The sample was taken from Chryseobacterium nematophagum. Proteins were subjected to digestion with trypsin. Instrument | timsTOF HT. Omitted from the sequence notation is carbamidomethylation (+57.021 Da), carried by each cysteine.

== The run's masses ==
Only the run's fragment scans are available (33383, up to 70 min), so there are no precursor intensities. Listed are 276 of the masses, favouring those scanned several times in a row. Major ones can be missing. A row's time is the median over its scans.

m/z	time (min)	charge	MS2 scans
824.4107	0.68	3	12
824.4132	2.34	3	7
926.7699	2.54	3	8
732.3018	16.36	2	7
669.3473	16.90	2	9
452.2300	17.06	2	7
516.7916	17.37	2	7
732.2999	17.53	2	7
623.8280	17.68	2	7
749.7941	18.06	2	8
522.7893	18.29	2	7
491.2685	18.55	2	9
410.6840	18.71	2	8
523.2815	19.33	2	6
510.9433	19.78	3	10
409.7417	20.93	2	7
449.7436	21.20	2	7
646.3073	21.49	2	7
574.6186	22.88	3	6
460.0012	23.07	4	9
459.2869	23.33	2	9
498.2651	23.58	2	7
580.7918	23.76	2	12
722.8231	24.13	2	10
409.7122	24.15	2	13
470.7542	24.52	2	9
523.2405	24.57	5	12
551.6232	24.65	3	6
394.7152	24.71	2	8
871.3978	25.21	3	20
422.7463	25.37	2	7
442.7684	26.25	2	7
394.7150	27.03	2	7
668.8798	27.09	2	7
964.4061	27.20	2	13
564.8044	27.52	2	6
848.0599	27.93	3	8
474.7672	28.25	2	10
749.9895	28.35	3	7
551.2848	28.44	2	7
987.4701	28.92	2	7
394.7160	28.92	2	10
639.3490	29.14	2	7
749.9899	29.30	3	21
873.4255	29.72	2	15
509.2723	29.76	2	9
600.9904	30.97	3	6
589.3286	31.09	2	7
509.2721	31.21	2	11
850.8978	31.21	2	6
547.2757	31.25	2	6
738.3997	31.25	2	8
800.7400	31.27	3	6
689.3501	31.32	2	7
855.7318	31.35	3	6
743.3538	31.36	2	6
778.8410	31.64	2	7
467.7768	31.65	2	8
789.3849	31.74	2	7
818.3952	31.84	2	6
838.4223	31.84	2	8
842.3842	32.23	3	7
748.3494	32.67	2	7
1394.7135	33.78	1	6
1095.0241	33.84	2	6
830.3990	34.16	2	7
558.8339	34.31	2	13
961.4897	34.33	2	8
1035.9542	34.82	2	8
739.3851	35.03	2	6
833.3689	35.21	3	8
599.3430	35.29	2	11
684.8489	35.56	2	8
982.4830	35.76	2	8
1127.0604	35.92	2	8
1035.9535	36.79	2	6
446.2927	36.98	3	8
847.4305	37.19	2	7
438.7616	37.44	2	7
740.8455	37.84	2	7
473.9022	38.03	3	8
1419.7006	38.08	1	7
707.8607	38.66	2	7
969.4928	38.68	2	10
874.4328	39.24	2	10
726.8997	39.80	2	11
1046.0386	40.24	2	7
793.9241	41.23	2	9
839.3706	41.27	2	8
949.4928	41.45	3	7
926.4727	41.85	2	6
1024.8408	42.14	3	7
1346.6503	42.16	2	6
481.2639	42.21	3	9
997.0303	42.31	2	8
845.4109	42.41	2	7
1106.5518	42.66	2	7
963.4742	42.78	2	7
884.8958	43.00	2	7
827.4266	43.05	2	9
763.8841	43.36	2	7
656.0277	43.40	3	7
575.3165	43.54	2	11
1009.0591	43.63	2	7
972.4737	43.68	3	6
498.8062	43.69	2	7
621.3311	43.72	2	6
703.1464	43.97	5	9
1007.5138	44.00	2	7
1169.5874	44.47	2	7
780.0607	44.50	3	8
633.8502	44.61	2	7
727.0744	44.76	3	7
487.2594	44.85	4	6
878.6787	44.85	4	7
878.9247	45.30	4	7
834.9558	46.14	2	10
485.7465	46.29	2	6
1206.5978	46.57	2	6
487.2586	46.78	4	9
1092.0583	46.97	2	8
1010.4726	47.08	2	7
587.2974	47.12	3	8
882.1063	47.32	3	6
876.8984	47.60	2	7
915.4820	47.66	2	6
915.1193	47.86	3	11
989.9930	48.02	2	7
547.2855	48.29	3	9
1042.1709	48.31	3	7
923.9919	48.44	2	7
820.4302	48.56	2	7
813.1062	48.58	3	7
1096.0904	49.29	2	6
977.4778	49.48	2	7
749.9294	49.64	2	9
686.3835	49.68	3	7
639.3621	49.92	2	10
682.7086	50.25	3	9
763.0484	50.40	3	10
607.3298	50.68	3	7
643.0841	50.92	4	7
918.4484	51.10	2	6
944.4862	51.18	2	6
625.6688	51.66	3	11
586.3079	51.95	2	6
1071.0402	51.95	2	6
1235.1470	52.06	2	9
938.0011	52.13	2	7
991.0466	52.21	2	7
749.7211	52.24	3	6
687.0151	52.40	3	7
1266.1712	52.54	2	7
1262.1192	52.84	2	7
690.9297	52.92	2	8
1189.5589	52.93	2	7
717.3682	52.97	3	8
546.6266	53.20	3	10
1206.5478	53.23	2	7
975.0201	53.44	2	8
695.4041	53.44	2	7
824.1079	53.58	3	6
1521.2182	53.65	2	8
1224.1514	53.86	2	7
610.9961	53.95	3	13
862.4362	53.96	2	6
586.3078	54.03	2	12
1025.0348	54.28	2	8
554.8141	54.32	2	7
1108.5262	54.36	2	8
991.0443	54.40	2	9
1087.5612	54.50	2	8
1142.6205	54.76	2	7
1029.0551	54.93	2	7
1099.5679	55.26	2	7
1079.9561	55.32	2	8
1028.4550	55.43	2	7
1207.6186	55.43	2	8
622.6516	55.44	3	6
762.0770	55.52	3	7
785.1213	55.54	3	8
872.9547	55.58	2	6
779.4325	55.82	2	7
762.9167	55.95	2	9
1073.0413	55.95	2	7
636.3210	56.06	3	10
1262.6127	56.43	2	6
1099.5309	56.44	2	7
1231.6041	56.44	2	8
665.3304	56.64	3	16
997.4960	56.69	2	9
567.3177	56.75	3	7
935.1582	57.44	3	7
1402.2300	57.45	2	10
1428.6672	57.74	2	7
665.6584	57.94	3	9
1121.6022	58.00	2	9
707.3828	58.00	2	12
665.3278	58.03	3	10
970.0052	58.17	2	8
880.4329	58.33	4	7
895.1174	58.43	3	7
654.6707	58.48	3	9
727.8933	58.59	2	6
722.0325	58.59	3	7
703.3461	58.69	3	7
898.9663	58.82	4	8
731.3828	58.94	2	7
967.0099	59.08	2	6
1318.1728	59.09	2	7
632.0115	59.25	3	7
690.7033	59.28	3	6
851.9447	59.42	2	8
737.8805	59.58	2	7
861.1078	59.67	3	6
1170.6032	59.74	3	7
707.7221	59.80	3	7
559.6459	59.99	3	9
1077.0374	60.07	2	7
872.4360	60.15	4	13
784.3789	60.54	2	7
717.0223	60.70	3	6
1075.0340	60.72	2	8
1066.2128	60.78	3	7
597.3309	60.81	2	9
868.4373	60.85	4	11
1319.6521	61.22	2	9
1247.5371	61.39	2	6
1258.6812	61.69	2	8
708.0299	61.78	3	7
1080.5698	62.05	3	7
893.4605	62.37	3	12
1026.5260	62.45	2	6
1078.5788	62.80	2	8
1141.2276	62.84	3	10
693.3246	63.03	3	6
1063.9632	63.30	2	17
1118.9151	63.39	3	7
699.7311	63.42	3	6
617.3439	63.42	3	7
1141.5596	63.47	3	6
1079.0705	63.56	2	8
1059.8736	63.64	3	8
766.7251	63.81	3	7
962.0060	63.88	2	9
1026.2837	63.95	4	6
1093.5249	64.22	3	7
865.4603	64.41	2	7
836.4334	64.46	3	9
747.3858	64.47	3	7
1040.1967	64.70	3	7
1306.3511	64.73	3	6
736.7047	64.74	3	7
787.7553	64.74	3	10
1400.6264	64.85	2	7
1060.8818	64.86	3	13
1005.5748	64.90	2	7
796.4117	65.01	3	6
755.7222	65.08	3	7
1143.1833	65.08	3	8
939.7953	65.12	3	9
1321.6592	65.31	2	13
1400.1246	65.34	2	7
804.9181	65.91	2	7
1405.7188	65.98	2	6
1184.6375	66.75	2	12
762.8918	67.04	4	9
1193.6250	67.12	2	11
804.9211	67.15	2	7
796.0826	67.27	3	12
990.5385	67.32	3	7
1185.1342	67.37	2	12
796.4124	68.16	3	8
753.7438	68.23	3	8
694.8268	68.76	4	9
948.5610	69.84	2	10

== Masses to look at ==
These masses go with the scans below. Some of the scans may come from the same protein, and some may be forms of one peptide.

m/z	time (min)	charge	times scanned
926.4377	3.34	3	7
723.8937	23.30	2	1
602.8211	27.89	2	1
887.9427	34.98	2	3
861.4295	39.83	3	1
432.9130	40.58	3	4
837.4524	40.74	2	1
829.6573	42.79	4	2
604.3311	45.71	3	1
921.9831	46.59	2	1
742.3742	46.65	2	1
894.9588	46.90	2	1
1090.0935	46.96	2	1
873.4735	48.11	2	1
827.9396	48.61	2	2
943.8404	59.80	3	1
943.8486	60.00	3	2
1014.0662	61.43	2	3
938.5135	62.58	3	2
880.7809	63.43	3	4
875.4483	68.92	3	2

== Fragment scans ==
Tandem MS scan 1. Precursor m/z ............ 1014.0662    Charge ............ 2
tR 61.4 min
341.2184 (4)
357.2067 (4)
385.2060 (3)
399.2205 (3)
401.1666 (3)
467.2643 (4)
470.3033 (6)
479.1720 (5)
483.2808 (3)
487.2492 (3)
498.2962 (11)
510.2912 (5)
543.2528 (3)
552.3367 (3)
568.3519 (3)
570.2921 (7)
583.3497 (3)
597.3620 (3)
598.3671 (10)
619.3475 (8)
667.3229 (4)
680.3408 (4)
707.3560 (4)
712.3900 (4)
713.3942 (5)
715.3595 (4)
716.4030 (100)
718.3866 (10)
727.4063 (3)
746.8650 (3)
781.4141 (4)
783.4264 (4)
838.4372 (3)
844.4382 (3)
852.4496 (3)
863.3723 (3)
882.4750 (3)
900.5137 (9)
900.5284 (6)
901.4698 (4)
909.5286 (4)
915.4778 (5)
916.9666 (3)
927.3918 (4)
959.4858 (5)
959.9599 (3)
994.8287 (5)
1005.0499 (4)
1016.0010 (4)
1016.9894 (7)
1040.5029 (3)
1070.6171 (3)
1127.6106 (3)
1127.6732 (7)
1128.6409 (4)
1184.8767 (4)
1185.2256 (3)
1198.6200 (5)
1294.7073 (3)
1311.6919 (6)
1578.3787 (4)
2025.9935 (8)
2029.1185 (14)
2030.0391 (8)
Interpreted peaks:
357.2067	y3-H2O
401.1666	internal DAVN[Deamidated]
470.3033	y4-H2O
498.2962	b5
597.3620	b6
619.3475	y5
707.3560	y14-NH3++
712.3900	b7
716.4030	y6
781.4141	b8-H2O
900.5284	y8
1005.0499	precursor-H2O++
1070.6171	y10
1127.6106	b12
1198.6200	b13
1294.7073	b14-NH3
1311.6919	b14
Peptide call: VVLDAVN[Deamidated]STGGIAIPMLLDK, very likely, 85%

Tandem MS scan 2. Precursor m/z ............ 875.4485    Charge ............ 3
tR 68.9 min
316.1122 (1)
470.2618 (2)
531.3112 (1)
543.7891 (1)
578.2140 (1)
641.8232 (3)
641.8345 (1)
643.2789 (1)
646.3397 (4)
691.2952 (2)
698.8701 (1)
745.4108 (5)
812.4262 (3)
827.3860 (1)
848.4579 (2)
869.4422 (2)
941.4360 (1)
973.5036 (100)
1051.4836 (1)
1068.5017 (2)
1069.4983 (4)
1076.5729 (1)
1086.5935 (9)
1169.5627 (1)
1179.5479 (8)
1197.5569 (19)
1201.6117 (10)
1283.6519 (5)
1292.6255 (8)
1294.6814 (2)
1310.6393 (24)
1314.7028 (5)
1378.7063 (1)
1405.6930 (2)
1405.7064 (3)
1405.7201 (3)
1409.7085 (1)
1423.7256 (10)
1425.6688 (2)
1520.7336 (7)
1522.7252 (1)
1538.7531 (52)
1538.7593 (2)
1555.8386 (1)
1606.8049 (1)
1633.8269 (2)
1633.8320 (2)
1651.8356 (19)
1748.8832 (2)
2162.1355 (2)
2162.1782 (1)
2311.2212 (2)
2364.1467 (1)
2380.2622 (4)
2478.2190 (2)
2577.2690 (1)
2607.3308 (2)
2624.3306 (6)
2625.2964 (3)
Interpreted peaks:
316.1122	b3
470.2618	internal QILD
531.3112	y5
543.7891	y10++
578.2140	b5
643.2789	internal PMVDAE
646.3397	y6
691.2952	b6
745.4108	y7
869.4422	precursor-H2O+++
941.4360	b8
973.5036	y9
1051.4836	b9-H2O
1069.4983	b9
1086.5935	y10
1169.5627	a10
1179.5479	b10-H2O
1197.5569	b10
1201.6117	y11
1292.6255	b11-H2O
1310.6393	b11
1314.7028	y12
1405.7064	b12-H2O
1423.7256	b12
1520.7336	b13-H2O
1538.7531	b13
1555.8386	y14
1633.8269	b14-H2O
1651.8356	b14
1748.8832	b15
2162.1355	y19
2380.2622	y21
2478.2190	b22
2624.3306	precursor
Peptide call: EDAFDIHIQQILDLPMVDAEAIK, near certain, 99%

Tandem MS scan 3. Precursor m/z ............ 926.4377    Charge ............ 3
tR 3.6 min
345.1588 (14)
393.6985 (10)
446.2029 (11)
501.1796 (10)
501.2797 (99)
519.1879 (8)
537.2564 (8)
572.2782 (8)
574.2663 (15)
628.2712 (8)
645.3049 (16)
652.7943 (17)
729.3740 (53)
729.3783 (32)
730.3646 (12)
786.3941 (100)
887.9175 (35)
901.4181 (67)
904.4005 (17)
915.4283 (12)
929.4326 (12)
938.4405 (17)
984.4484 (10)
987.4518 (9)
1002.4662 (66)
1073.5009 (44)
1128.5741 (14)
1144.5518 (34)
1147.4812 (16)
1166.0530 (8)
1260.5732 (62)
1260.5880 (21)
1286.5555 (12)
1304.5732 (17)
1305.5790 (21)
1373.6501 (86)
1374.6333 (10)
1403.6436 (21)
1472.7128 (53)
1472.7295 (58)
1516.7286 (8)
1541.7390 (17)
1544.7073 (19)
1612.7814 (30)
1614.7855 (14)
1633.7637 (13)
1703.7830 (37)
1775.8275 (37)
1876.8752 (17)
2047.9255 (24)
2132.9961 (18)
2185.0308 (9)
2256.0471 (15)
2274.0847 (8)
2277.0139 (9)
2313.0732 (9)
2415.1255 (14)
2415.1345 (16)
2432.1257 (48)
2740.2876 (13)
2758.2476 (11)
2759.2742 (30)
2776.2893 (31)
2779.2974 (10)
Interpreted peaks: none
Peptide call: no confident match
Several fragments fit a peptide of similar m/z: NMVTGAAQMDGAILVCAATDGPMPQTR [z=3] - b3 345.1588, y4 501.2797, b6 574.2663, b7 645.3049, y6 729.3740, y7 786.3941, y8 901.4181, b9 904.4005, y9 1002.4662, y10 1073.5009, b12 1147.4812, b13 1260.5732, y12 1304.5732, b14 1373.6501, y13 1403.6436, b15 1472.7295, y14 1516.7286, b17 1703.7830, b21 2047.9255, y24 2432.1257

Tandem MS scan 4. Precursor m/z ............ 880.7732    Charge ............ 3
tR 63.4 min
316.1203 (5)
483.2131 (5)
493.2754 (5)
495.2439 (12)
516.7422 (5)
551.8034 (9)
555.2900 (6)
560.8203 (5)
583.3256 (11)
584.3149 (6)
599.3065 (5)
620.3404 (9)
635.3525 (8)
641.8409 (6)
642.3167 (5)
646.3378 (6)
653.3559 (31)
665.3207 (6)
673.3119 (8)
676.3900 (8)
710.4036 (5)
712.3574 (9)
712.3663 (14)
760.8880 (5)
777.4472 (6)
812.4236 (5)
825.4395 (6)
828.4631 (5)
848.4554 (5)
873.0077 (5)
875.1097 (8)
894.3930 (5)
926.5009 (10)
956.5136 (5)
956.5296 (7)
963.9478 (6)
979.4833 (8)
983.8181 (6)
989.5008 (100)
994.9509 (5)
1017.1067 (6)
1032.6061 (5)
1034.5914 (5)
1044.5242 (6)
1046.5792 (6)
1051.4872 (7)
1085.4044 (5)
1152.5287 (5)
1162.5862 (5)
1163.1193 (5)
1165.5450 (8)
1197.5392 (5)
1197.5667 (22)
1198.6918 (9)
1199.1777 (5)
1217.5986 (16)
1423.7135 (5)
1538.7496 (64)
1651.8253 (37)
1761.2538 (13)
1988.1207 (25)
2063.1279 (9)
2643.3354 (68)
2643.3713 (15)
Relative to scan 2, the neutral mass is about 15.97 Da heavier. The peaks in common include that scan's b10, b12, b13, b14 and y6. Shifted by that mass: scan 2's y11 to 1217.5986.
Interpreted peaks:
495.2439	y9++
551.8034	y10++
646.3378	y6
712.3663	b12++
875.1097	precursor-NH3+++
989.5008	y9
1051.4872	b9-H2O
1163.1193	y20++
1197.5667	b10
1217.5986	y11
1423.7135	b12
1538.7496	b13
1651.8253	b14
2063.1279	y18
Peptide call: EDAFDIHIQQILDLPM[Oxidation]VDAEAIK, very likely, 90%

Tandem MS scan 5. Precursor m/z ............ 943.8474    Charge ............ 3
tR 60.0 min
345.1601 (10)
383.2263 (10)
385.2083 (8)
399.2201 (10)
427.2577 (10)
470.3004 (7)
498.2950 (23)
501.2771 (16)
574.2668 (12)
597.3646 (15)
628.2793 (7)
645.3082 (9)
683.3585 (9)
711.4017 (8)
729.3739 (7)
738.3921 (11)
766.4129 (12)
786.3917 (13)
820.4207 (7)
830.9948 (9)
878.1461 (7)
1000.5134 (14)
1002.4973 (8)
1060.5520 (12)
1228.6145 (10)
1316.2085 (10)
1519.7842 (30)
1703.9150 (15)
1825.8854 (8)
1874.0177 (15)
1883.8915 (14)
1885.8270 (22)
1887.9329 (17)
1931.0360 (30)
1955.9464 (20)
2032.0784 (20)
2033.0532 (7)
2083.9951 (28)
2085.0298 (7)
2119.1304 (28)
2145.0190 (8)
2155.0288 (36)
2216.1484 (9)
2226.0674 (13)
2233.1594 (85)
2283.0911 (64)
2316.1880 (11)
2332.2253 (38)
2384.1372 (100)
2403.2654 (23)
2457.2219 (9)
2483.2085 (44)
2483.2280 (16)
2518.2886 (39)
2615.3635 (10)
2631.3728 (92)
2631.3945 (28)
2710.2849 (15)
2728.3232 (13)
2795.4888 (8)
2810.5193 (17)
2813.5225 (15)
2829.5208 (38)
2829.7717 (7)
Interpreted peaks:
427.2577	b4
470.3004	a5
498.2950	b5
597.3646	b6
711.4017	b7
1316.2085	y25++
1519.7842	y13
1703.9150	y15
1874.0177	y17
1931.0360	y18
2032.0784	y19
2119.1304	y20
2216.1484	y21-NH3
2233.1594	y21
2332.2253	y22
2403.2654	y23
2518.2886	y24
2631.3728	y25
2829.5208	precursor
Peptide call: VVLDAVNSTGGIAIPM[Oxidation]LLDKLGCETVK, very likely, 90%

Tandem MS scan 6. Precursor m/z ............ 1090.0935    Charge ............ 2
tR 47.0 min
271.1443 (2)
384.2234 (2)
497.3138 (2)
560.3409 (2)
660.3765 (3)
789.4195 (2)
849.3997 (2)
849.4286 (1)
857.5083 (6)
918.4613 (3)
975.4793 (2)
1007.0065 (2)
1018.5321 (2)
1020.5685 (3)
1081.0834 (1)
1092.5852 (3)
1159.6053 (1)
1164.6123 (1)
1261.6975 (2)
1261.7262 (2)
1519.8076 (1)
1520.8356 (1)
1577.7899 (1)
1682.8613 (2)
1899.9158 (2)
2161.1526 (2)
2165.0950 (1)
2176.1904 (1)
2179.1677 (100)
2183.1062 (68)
Interpreted peaks:
271.1443	b3
384.2234	b4
497.3138	b5
560.3409	y5
660.3765	b6
789.4195	b7
857.5083	y8
918.4613	b8
975.4793	b9
1020.5685	y9
1081.0834	precursor-H2O++
1159.6053	b11
1261.7262	y12
1519.8076	y14
1682.8613	y15
2179.1677	precursor
Peptide call: AAQILYEEGIAYPSLLGDKK, near certain, 99%

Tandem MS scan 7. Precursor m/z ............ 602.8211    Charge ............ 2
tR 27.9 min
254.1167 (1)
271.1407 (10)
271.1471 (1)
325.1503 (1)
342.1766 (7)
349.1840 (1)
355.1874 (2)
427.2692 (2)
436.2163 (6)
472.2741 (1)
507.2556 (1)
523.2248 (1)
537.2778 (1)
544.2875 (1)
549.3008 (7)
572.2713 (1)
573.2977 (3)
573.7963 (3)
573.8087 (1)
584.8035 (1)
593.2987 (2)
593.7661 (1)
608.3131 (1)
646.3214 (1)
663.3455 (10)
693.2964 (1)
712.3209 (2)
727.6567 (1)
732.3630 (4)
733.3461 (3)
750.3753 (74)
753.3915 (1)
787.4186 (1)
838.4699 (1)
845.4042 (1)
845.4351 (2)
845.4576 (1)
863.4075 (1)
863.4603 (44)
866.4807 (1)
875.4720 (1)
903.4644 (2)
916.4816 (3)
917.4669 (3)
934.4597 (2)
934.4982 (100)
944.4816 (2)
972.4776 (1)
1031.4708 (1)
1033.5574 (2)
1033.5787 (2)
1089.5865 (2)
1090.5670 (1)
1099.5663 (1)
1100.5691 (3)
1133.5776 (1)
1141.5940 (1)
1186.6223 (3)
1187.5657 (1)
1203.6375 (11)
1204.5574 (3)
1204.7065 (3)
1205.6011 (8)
Interpreted peaks:
254.1167	b3-NH3
271.1407	b3
325.1503	b4-NH3
342.1766	b4
349.1840	y3
436.2163	y4
549.3008	y5
646.3214	y6-NH3
663.3455	y6
732.3630	y7-H2O
733.3461	y7-NH3
750.3753	y7
845.4576	y8-H2O
863.4603	y8
916.4816	y9-H2O
917.4669	y9-NH3
934.4982	y9
1033.5574	y10
Peptide call: NGVAISNLSSSR, near certain, 99%

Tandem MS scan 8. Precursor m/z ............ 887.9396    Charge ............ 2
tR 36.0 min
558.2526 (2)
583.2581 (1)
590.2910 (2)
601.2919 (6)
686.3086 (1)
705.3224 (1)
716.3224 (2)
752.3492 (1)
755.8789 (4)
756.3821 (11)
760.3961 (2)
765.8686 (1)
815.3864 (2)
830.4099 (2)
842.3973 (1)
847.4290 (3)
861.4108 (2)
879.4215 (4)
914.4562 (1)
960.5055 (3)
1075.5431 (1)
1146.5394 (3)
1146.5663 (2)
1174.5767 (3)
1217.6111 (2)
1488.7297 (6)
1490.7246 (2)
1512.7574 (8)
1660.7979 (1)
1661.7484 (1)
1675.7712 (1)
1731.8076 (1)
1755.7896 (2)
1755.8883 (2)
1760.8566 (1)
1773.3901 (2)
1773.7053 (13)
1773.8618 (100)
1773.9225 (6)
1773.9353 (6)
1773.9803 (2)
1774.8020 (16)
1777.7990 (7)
Interpreted peaks:
558.2526	b5
601.2919	y5
705.3224	b6
716.3224	y6
815.3864	y7
861.4108	b8
879.4215	precursor-NH3++
914.4562	y8
1174.5767	b11
1217.6111	y11
Peptide call: KENADFGVVVDPDVDR, very likely, 90%

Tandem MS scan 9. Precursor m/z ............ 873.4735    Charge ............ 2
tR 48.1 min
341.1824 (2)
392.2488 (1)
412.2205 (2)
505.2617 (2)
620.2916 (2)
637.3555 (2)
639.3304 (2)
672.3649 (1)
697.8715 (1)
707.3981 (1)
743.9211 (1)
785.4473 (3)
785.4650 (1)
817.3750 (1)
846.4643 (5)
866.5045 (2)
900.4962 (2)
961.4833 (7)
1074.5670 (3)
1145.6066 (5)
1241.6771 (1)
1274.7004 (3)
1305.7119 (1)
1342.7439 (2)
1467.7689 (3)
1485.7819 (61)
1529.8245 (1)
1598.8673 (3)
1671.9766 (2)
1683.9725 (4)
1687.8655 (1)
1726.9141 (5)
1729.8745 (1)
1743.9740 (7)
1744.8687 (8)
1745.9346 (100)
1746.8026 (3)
Interpreted peaks:
341.1824	internal PDK
412.2205	internal PDKA
505.2617	y5
620.2916	y6
637.3555	y12++
672.3649	b6
785.4473	b7
846.4643	y8
961.4833	y9
1074.5670	y10
1145.6066	y11
1241.6771	b11
1467.7689	y14-H2O
1485.7819	y14
1598.8673	y15
1745.9346	precursor
Peptide call: FLPDKAIDLIDEASAK, near certain, 99%

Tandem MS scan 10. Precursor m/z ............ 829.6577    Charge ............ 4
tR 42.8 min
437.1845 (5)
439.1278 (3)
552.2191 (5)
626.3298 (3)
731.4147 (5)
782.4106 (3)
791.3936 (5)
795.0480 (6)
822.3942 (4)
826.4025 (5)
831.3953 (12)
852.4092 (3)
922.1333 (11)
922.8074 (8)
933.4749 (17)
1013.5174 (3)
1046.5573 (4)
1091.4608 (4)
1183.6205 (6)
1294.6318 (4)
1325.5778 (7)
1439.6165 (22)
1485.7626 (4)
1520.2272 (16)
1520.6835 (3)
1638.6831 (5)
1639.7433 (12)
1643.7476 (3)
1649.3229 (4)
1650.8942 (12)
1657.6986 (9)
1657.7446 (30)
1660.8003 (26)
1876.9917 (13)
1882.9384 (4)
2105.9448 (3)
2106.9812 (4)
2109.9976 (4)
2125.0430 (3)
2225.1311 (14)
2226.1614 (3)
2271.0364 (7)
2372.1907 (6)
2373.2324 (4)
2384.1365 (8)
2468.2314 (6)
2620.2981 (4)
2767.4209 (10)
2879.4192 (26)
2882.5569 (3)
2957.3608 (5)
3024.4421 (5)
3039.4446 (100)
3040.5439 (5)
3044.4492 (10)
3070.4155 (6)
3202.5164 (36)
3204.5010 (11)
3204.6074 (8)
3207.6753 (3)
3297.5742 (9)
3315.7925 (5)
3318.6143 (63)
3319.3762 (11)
Interpreted peaks:
437.1845	b3
439.1278	internal YCD
552.2191	b4
626.3298	y16+++
791.3936	y20+++
795.0480	b20+++
852.4092	b22+++
922.1333	y24+++
933.4749	y8
1046.5573	y9
1091.4608	b9
1183.6205	y10
1294.6318	y11-H2O
1325.5778	b11
1439.6165	b12
1520.2272	y26++
1650.8942	y14
1876.9917	y16
2225.1311	y19
2372.1907	y20
2879.4192	y25
2957.3608	b25
3039.4446	y26
3070.4155	b26
3202.5164	y27
Peptide call: LYCDPTGHFPHNPEPLKEHLGDICELVK, near certain, 99%

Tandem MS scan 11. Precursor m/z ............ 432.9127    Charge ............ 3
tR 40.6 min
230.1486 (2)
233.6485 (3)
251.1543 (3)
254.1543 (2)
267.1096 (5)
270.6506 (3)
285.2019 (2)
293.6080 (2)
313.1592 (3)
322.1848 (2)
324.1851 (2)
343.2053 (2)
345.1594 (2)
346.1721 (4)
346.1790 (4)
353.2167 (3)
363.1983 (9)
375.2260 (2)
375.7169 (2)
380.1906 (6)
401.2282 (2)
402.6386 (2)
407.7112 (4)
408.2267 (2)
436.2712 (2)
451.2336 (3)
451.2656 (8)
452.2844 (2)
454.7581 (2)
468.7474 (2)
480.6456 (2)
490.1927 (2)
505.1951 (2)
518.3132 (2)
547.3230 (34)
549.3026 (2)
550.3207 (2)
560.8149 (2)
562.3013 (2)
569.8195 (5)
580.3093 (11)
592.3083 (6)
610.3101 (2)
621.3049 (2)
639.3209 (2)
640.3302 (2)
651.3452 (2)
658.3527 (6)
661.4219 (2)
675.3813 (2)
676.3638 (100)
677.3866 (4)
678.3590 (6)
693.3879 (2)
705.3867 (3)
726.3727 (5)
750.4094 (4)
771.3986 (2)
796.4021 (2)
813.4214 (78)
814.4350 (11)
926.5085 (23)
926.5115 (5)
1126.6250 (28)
Interpreted peaks:
230.1486	a3
267.1096	internal HE
353.2167	b4-H2O
375.7169	b7++
380.1906	internal LHE
451.2656	internal SILH
454.7581	y7-H2O++
547.3230	y4
658.3527	y5-H2O
676.3638	y5
750.4094	b7
796.4021	y6-NH3
813.4214	y6
926.5085	y7
1126.6250	y9
Peptide call: AVSILHEK[Formyl]FPK, likely, 65%; or AVSILHEKFPK[Formyl], long shot, 20%
Same sequence; the site is what is uncertain.

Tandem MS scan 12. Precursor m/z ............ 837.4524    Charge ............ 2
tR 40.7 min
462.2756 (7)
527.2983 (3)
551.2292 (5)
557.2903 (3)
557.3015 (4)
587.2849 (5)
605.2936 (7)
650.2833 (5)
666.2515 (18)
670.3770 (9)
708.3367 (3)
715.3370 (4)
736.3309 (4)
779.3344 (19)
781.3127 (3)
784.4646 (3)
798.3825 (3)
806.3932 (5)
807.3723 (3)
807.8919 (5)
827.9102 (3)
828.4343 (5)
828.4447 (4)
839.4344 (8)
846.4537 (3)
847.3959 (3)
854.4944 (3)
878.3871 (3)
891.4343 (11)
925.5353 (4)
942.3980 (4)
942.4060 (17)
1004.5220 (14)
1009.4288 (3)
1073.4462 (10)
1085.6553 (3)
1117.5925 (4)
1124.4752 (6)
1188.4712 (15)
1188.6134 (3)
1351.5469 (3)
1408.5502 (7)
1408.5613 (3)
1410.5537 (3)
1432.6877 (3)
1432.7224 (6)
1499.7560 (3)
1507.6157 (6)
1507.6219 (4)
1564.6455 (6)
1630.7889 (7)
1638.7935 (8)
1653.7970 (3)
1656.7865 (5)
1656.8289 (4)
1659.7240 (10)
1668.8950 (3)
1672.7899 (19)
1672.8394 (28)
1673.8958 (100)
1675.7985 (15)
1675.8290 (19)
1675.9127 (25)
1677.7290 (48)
Interpreted peaks:
557.2903	b5
650.2833	y5
670.3770	b6
708.3367	y13-NH3++
828.4447	precursor-H2O++
854.4944	b8
891.4343	y8
925.5353	b9
1004.5220	y9
1117.5925	y10
1432.7224	y13
1499.7560	b14
Peptide call: IKDEAIIAAVEMSQR, very likely, 90%

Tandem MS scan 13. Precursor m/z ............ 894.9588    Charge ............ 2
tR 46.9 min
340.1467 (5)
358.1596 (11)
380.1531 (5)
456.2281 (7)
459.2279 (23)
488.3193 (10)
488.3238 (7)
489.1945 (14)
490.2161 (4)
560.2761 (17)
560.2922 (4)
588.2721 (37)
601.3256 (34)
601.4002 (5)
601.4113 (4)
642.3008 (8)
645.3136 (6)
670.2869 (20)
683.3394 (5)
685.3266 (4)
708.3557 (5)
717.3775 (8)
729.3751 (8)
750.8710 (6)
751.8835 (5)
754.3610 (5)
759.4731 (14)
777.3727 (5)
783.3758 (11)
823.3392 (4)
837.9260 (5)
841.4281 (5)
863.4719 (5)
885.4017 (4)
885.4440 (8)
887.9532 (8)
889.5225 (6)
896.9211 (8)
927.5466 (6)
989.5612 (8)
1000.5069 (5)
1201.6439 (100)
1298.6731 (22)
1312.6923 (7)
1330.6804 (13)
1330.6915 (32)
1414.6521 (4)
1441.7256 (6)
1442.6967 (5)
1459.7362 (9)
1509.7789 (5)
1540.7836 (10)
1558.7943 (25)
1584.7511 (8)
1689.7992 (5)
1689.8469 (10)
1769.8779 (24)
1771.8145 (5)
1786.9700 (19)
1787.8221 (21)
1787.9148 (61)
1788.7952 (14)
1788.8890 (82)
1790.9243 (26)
Interpreted peaks:
358.1596	internal VEE
459.2279	b4
488.3193	y4
560.2761	a5
588.2721	b5
601.3256	y11++
601.4002	y5
685.3266	b6
759.4731	y7
989.5612	y9
1201.6439	y11
1312.6923	y12-H2O
1330.6804	y12
1441.7256	y13-H2O
1442.6967	y13-NH3
1459.7362	y13
1540.7836	y14-H2O
1558.7943	y14
1689.8469	y15
Peptide call: VMVEEPDTESAISILR, near certain, 99%

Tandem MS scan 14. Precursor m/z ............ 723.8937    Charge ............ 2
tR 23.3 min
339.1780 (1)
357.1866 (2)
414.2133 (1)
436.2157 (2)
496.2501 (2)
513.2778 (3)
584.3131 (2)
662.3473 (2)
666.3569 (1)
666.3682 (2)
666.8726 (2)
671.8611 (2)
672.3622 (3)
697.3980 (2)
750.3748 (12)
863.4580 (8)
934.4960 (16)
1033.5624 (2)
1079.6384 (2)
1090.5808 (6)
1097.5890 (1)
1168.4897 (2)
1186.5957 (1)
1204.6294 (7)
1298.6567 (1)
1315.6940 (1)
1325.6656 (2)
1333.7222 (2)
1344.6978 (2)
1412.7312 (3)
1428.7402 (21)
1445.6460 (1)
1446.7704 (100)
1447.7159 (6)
Against scan 7, the neutral mass is about 242.15 Da heavier. Recurring here: that scan's y4, y7, y8, y9 and y10. Shifted by that mass: that scan's b3 to 513.2778 (b5 here), b4 to 584.3131 (b6 here).
Interpreted peaks:
339.1780	b3-H2O
357.1866	b3
414.2133	b4
436.2157	y4
496.2501	b5-NH3
513.2778	b5
584.3131	b6
697.3980	b7
750.3748	y7
863.4580	y8
934.4960	y9
1033.5624	y10
1090.5808	y11
1204.6294	y12
1315.6940	y13-NH3
1446.7704	precursor
Peptide call: NKNGVAISNLSSSR, near certain, 99%

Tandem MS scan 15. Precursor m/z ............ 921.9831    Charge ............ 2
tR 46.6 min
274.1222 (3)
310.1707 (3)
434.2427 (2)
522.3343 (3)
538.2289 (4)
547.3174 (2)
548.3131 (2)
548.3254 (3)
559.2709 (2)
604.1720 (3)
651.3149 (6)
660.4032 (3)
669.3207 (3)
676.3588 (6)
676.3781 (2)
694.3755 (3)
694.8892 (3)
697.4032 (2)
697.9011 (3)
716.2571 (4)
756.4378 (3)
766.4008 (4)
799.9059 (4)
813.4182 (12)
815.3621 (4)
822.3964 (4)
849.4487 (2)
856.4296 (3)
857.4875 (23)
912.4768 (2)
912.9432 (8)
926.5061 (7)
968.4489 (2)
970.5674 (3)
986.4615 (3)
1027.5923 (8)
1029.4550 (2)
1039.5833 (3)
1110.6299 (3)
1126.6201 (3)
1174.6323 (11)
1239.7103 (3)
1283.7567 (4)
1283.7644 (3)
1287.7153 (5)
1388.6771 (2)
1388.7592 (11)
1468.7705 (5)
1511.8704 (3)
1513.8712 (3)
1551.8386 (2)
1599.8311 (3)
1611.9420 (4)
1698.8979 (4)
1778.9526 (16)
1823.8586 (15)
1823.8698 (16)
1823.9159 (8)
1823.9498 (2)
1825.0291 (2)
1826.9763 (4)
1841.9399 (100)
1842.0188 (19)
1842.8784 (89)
Interpreted peaks:
274.1222	b3-H2O
310.1707	y2
522.3343	y4
538.2289	b5-H2O
651.3149	b6-H2O
669.3207	b6
694.8892	y12++
857.4875	y7
968.4489	b9-H2O
970.5674	y8
986.4615	b9
1027.5923	y9
1110.6299	y10-CH4SO
1174.6323	y10
1287.7153	y11
1388.7592	y12
1551.8386	y13
1698.8979	y14
Peptide call: GSFYTIM[Oxidation]GLPTHLVYK, near certain, 99%

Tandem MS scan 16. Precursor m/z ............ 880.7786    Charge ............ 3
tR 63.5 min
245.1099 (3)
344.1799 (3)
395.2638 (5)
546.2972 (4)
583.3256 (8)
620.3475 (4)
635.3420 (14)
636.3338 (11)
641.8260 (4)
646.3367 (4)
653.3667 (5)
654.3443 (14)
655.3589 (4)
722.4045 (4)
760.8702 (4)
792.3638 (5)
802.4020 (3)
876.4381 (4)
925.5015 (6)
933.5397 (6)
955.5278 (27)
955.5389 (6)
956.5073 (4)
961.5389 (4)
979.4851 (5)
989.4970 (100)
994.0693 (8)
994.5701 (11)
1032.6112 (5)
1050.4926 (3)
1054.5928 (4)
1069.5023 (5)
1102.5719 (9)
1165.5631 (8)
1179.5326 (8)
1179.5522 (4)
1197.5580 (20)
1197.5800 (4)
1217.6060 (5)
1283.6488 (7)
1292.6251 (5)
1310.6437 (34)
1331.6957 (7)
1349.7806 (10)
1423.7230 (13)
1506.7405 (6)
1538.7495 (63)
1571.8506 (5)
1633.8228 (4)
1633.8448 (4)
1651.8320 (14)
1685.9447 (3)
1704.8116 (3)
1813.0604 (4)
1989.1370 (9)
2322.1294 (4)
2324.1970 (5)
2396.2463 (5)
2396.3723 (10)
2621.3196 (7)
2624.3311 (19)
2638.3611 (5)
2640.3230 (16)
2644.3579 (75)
The same precursor as scan 4 and at about the same time. The peaks in common include that scan's b10, b12, b13, b14, y6, y9 and y11.
Interpreted peaks:
646.3367	y6
722.4045	y13++
760.8702	b13-H2O++
925.5015	y9-CH4SO
989.4970	y9
1069.5023	b9
1102.5719	y10
1179.5522	b10-H2O
1197.5580	b10
1217.6060	y11
1292.6251	b11-H2O
1310.6437	b11
1423.7230	b12
1538.7495	b13
1571.8506	y14
1633.8228	b14-H2O
1651.8320	b14
2396.2463	y21
2640.3230	precursor
Peptide call: EDAFDIHIQQILDLPM[Oxidation]VDAEAIK, very likely, 90%

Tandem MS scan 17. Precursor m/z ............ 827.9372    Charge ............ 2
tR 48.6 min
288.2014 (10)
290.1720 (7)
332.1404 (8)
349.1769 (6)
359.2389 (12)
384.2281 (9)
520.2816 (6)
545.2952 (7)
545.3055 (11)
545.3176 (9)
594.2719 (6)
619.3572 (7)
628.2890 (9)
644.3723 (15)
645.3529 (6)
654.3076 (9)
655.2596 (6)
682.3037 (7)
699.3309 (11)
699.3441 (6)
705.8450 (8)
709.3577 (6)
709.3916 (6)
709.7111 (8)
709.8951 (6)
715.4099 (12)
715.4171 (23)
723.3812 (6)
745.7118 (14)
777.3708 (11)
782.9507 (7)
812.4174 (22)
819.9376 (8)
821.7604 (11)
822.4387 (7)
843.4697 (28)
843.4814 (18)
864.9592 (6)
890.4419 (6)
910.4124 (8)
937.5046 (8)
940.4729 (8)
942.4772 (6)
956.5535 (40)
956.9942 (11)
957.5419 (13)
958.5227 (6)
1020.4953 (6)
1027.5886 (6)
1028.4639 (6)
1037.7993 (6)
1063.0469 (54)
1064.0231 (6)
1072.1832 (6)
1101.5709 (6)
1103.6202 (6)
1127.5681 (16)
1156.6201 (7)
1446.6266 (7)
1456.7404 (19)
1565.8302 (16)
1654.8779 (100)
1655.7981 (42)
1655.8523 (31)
Interpreted peaks:
288.2014	y2
359.2389	y3
384.2281	b4
545.3055	y5
628.2890	b6
644.3723	y6
682.3037	b7-NH3
699.3309	b7
715.4099	y7
812.4174	b8
843.4697	y8
940.4729	b9
956.5535	y9
1027.5886	y10
1456.7404	y14
1654.8779	precursor
Peptide call: VVGQDEAIQAVADAIR, very likely, 90%

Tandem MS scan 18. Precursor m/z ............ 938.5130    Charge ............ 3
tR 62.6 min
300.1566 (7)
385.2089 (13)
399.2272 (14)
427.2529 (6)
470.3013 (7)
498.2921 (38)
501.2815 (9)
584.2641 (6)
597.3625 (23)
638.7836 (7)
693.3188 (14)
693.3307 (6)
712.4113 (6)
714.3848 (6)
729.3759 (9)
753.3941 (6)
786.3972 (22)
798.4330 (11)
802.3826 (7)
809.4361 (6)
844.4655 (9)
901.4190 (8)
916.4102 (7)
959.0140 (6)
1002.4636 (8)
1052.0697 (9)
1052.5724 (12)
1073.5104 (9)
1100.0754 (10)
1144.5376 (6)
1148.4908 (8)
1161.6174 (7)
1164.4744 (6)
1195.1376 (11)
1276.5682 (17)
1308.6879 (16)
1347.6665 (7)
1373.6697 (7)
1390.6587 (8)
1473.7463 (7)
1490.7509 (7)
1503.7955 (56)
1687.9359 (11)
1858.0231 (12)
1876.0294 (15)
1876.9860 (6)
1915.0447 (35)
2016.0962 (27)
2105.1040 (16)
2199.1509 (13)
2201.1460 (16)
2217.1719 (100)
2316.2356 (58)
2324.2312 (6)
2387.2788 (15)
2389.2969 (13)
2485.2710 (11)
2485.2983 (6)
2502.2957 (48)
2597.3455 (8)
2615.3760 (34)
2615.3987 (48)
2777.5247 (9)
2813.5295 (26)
Against scan 5, the neutral mass is about 16.00 Da lighter. The peaks in common include that scan's b4, b5 and b6. Shifted by that mass: that scan's y13 to 1503.7955, y15 to 1687.9359, y17 to 1858.0231, y18 to 1915.0447, y19 to 2016.0962.
Interpreted peaks:
300.1566	internal LDA
399.2272	internal VLDA
427.2529	b4
470.3013	a5
498.2921	b5
597.3625	b6
693.3188	y6
798.4330	b8
844.4655	y15++
1052.0697	y20++
1052.5724	y20++ M+1
1100.0754	y21-H2O++
1503.7955	y13
1687.9359	y15
1858.0231	y17
1915.0447	y18
2016.0962	y19
2199.1509	y21-H2O
2217.1719	y21
2316.2356	y22
2387.2788	y23
2485.2710	y24-NH3
2502.2957	y24
2597.3455	y25-H2O
2615.3760	y25
2813.5295	precursor
Peptide call: VVLDAVNSTGGIAIPMLLDKLGCETVK, very likely, 90%

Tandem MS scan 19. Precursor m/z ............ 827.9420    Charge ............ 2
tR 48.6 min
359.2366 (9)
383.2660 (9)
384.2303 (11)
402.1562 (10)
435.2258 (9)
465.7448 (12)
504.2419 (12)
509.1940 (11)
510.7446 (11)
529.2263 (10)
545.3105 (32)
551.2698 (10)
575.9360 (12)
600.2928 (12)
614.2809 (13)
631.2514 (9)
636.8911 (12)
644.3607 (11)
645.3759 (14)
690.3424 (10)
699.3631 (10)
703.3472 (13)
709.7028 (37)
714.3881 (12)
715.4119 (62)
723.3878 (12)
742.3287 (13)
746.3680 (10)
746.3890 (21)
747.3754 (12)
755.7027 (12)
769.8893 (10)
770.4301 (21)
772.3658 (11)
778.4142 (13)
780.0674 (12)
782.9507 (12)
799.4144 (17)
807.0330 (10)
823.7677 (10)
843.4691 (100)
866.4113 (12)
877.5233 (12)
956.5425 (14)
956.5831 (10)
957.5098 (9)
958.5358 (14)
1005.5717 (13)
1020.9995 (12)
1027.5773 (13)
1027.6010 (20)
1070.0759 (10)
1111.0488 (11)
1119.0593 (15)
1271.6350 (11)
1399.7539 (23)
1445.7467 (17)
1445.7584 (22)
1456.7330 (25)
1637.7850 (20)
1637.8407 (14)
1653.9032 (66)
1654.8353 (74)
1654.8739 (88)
Same precursor as scan 17 and at about the same time. Recurring here: scan 17's y3, y5, y6, y7, y8, y9, y10 and y14.
Interpreted peaks:
359.2366	y3
384.2303	b4
545.3105	y5
644.3607	y6
715.4119	y7
769.8893	y15-NH3++
778.4142	y15++
843.4691	y8
956.5425	y9
1027.6010	y10
1271.6350	y12
1456.7330	y14
1654.8739	precursor
Peptide call: VVGQDEAIQAVADAIR, near certain, 99%

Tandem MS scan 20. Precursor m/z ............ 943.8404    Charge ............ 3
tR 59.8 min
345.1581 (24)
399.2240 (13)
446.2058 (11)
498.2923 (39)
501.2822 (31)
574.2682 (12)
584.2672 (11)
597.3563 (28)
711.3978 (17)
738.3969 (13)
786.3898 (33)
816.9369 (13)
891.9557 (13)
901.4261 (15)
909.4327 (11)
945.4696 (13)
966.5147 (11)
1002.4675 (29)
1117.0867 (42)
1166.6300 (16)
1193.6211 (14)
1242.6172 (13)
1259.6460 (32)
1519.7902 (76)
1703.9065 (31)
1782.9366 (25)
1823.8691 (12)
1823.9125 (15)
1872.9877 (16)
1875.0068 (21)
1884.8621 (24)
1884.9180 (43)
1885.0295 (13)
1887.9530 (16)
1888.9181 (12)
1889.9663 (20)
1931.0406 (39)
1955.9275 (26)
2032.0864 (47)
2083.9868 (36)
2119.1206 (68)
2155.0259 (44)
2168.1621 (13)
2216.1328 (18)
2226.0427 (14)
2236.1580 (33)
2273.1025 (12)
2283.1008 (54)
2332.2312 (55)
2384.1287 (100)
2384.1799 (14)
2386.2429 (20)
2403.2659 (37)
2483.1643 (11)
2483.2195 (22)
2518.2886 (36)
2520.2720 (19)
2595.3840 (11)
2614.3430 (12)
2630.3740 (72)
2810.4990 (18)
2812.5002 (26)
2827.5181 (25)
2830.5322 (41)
The same precursor as scan 5 and at about the same time. The peaks in common include scan 5's y13, y15, y18, y19, y20, y22, y23 and y24.
Interpreted peaks:
399.2240	internal VLDA
498.2923	b5
597.3563	b6
711.3978	b7
816.9369	y14++
1117.0867	y21++
1166.6300	y22++
1193.6211	y23-NH3++
1259.6460	y24++
1519.7902	y13
1703.9065	y15
1931.0406	y18
2032.0864	y19
2119.1206	y20
2216.1328	y21-NH3
2332.2312	y22
2386.2429	y23-NH3
2403.2659	y23
2518.2886	y24
2614.3430	y25-NH3
Peptide call: VVLDAVNSTGGIAIPM[Oxidation]LLDKLGCETVK, very likely, 90%

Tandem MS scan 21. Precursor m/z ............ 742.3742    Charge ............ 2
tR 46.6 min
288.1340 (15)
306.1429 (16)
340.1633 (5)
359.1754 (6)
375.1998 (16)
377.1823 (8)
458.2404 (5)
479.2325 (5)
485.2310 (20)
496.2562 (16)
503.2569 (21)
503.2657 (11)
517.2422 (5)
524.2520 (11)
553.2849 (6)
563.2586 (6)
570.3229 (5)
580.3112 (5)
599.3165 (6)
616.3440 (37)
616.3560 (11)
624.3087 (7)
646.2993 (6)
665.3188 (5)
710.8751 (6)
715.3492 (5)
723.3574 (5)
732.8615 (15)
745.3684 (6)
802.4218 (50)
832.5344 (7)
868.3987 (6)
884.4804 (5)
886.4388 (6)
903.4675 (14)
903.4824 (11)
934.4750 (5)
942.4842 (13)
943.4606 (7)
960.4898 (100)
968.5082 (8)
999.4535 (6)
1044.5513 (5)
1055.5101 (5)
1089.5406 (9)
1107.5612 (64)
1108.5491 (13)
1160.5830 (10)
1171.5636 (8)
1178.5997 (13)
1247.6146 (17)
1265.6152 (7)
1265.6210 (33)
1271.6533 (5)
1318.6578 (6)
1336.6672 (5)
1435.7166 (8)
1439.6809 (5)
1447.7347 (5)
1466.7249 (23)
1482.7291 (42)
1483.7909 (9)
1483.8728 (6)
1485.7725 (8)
Interpreted peaks:
288.1340	b3-H2O
306.1429	b3
359.1754	b4-H2O
375.1998	y3
377.1823	b4
458.2404	internal GTWL
496.2562	a5
503.2569	y4
524.2520	b5
563.2586	b6-H2O
599.3165	y5-NH3
616.3440	y5
624.3087	y11-H2O++
802.4218	y6
868.3987	b8
886.4388	y7-NH3
903.4675	y7
942.4842	y8-H2O
943.4606	y8-NH3
960.4898	y8
1089.5406	y9-H2O
1107.5612	y9
1160.5830	y10-H2O
1178.5997	y10
1247.6146	y11-H2O
1265.6210	y11
1318.6578	y12-H2O
1336.6672	y12
Peptide call: FASAFGTWLQNNK, near certain, 99%

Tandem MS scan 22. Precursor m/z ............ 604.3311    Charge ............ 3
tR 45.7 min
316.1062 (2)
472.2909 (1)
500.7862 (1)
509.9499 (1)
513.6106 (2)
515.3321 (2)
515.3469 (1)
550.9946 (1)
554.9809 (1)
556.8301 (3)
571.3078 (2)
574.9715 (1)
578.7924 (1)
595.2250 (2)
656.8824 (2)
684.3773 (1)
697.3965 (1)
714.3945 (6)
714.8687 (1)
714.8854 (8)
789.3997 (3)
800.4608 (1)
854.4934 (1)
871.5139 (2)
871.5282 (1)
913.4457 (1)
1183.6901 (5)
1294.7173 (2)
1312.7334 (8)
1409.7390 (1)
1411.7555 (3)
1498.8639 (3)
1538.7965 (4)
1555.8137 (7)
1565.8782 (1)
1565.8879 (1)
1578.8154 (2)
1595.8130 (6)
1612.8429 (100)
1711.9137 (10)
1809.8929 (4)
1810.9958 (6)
Relative to scan 19, the neutral mass is about 156.10 Da heavier. Moved by the same mass: scan 19's y3 to 515.3469 (y4 here), y7 to 871.5139 (y8 here), y10 to 1183.6901 (y11 here), y14 to 1612.8429 (y15 here).
Interpreted peaks:
515.3469	y4
556.8301	y10++
571.3078	y16+++
684.3773	y6-NH3
714.3945	y13++
854.4934	y8-NH3
871.5139	y8
1183.6901	y11
1294.7173	y12-H2O
1312.7334	y12
1409.7390	y13-H2O
1538.7965	y14-NH3
1555.8137	y14
1595.8130	y15-NH3
1612.8429	y15
1711.9137	y16
Peptide call: VVGQDEAIQAVADAIRR, near certain, 99%

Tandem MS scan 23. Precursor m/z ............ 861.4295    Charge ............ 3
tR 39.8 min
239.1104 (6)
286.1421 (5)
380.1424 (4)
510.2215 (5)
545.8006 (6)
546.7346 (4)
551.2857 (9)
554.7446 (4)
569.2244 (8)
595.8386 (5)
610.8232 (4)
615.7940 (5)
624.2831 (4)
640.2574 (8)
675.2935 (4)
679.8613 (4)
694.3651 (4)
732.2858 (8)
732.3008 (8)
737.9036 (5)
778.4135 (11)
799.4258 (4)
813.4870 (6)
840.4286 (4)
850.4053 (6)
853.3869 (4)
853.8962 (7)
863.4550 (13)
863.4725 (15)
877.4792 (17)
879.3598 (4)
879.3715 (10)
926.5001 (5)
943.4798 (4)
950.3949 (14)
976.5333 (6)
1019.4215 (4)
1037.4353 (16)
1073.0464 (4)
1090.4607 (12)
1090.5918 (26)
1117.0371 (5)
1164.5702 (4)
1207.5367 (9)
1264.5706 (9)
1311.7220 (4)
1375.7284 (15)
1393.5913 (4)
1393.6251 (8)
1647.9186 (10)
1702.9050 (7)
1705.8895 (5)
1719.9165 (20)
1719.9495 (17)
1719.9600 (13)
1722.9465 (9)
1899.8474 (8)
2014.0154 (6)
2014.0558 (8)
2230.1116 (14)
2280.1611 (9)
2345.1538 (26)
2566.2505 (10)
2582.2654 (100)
Interpreted peaks:
239.1104	b2
286.1421	internal VGE
380.1424	internal SEY
510.2215	b9-H2O++
545.8006	y9++
551.2857	y4
554.7446	b10++
569.2244	b5
679.8613	y12-NH3++
732.3008	b6
737.9036	y13++
778.4135	y6
813.4870	y7-CH4SO
853.3869	b16++
853.8962	b16++ M+1
877.4792	y7
879.3598	b7
950.3949	b8
976.5333	y8
1019.4215	b9-H2O
1037.4353	b9
1090.4607	b10-H2O
1090.5918	y9
1207.5367	b11
1264.5706	b12
1311.7220	y12-CH4SO
1375.7284	y12
1393.5913	b13
2014.0154	y18
2230.1116	y20
2280.1611	y21-CH4SO
2582.2654	precursor
Peptide call: THNSEYFASAVGEVNVVNLM[Oxidation]KEK, near certain, 99%

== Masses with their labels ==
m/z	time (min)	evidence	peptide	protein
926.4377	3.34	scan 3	not assigned	-
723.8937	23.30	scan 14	NKNGVAISNLSSSR	glmM
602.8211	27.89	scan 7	NGVAISNLSSSR	glmM
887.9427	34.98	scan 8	KENADFGVVVDPDVDR	glmM
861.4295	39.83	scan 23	THNSEYFASAVGEVNVVNLM[Oxidation]KEK	glmM
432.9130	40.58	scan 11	AVSILHEK[Formyl]FPK (site uncertain)	NADP-dependent malic enzyme (A0A3M7LEH6)
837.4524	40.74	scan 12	IKDEAIIAAVEMSQR	clpB
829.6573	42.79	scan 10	LYCDPTGHFPHNPEPLKEHLGDICELVK	glmM
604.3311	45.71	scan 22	VVGQDEAIQAVADAIRR	clpB
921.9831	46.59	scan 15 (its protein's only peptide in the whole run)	GSFYTIM[Oxidation]GLPTHLVYK	maf (rests on one peptide)
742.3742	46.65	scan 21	FASAFGTWLQNNK	glmM
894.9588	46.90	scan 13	VMVEEPDTESAISILR	clpB
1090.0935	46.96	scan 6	AAQILYEEGIAYPSLLGDKK	NADP-dependent malic enzyme (A0A3M7LEH6)
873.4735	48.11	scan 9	FLPDKAIDLIDEASAK	clpB
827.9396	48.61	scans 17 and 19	VVGQDEAIQAVADAIR	clpB
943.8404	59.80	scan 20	VVLDAVNSTGGIAIPM[Oxidation]LLDKLGCETVK	glmM
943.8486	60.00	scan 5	VVLDAVNSTGGIAIPM[Oxidation]LLDKLGCETVK	glmM
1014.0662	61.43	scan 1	VVLDAVN[Deamidated]STGGIAIPMLLDK	glmM
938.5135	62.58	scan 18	VVLDAVNSTGGIAIPMLLDKLGCETVK	glmM
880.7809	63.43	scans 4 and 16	EDAFDIHIQQILDLPM[Oxidation]VDAEAIK	glmM
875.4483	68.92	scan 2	EDAFDIHIQQILDLPMVDAEAIK	glmM

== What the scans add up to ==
- Scans 1, 2, 4, 5, 7, 8, 10, 14, 16, 18, 20, 21 and 23: 9 peptides of Phosphoglucosamine mutase (glmM, A0A3M7LF06). These scans cover residues 30-42, 157-179, 185-255, 282-295 and 303-325 of its 460 residues.
- Scans 6 and 11: 2 peptides of NADP-dependent malic enzyme (D1632_04765, A0A3M7LEH6). These scans cover residues 463-482 and 653-663 of its 765 residues.
- Scans 9, 12, 13, 17, 19 and 22: 5 peptides of Chaperone protein ClpB (clpB, A0A3M7TD61). These scans cover residues 334-349, 363-377, 383-398 and 566-582 of its 864 residues.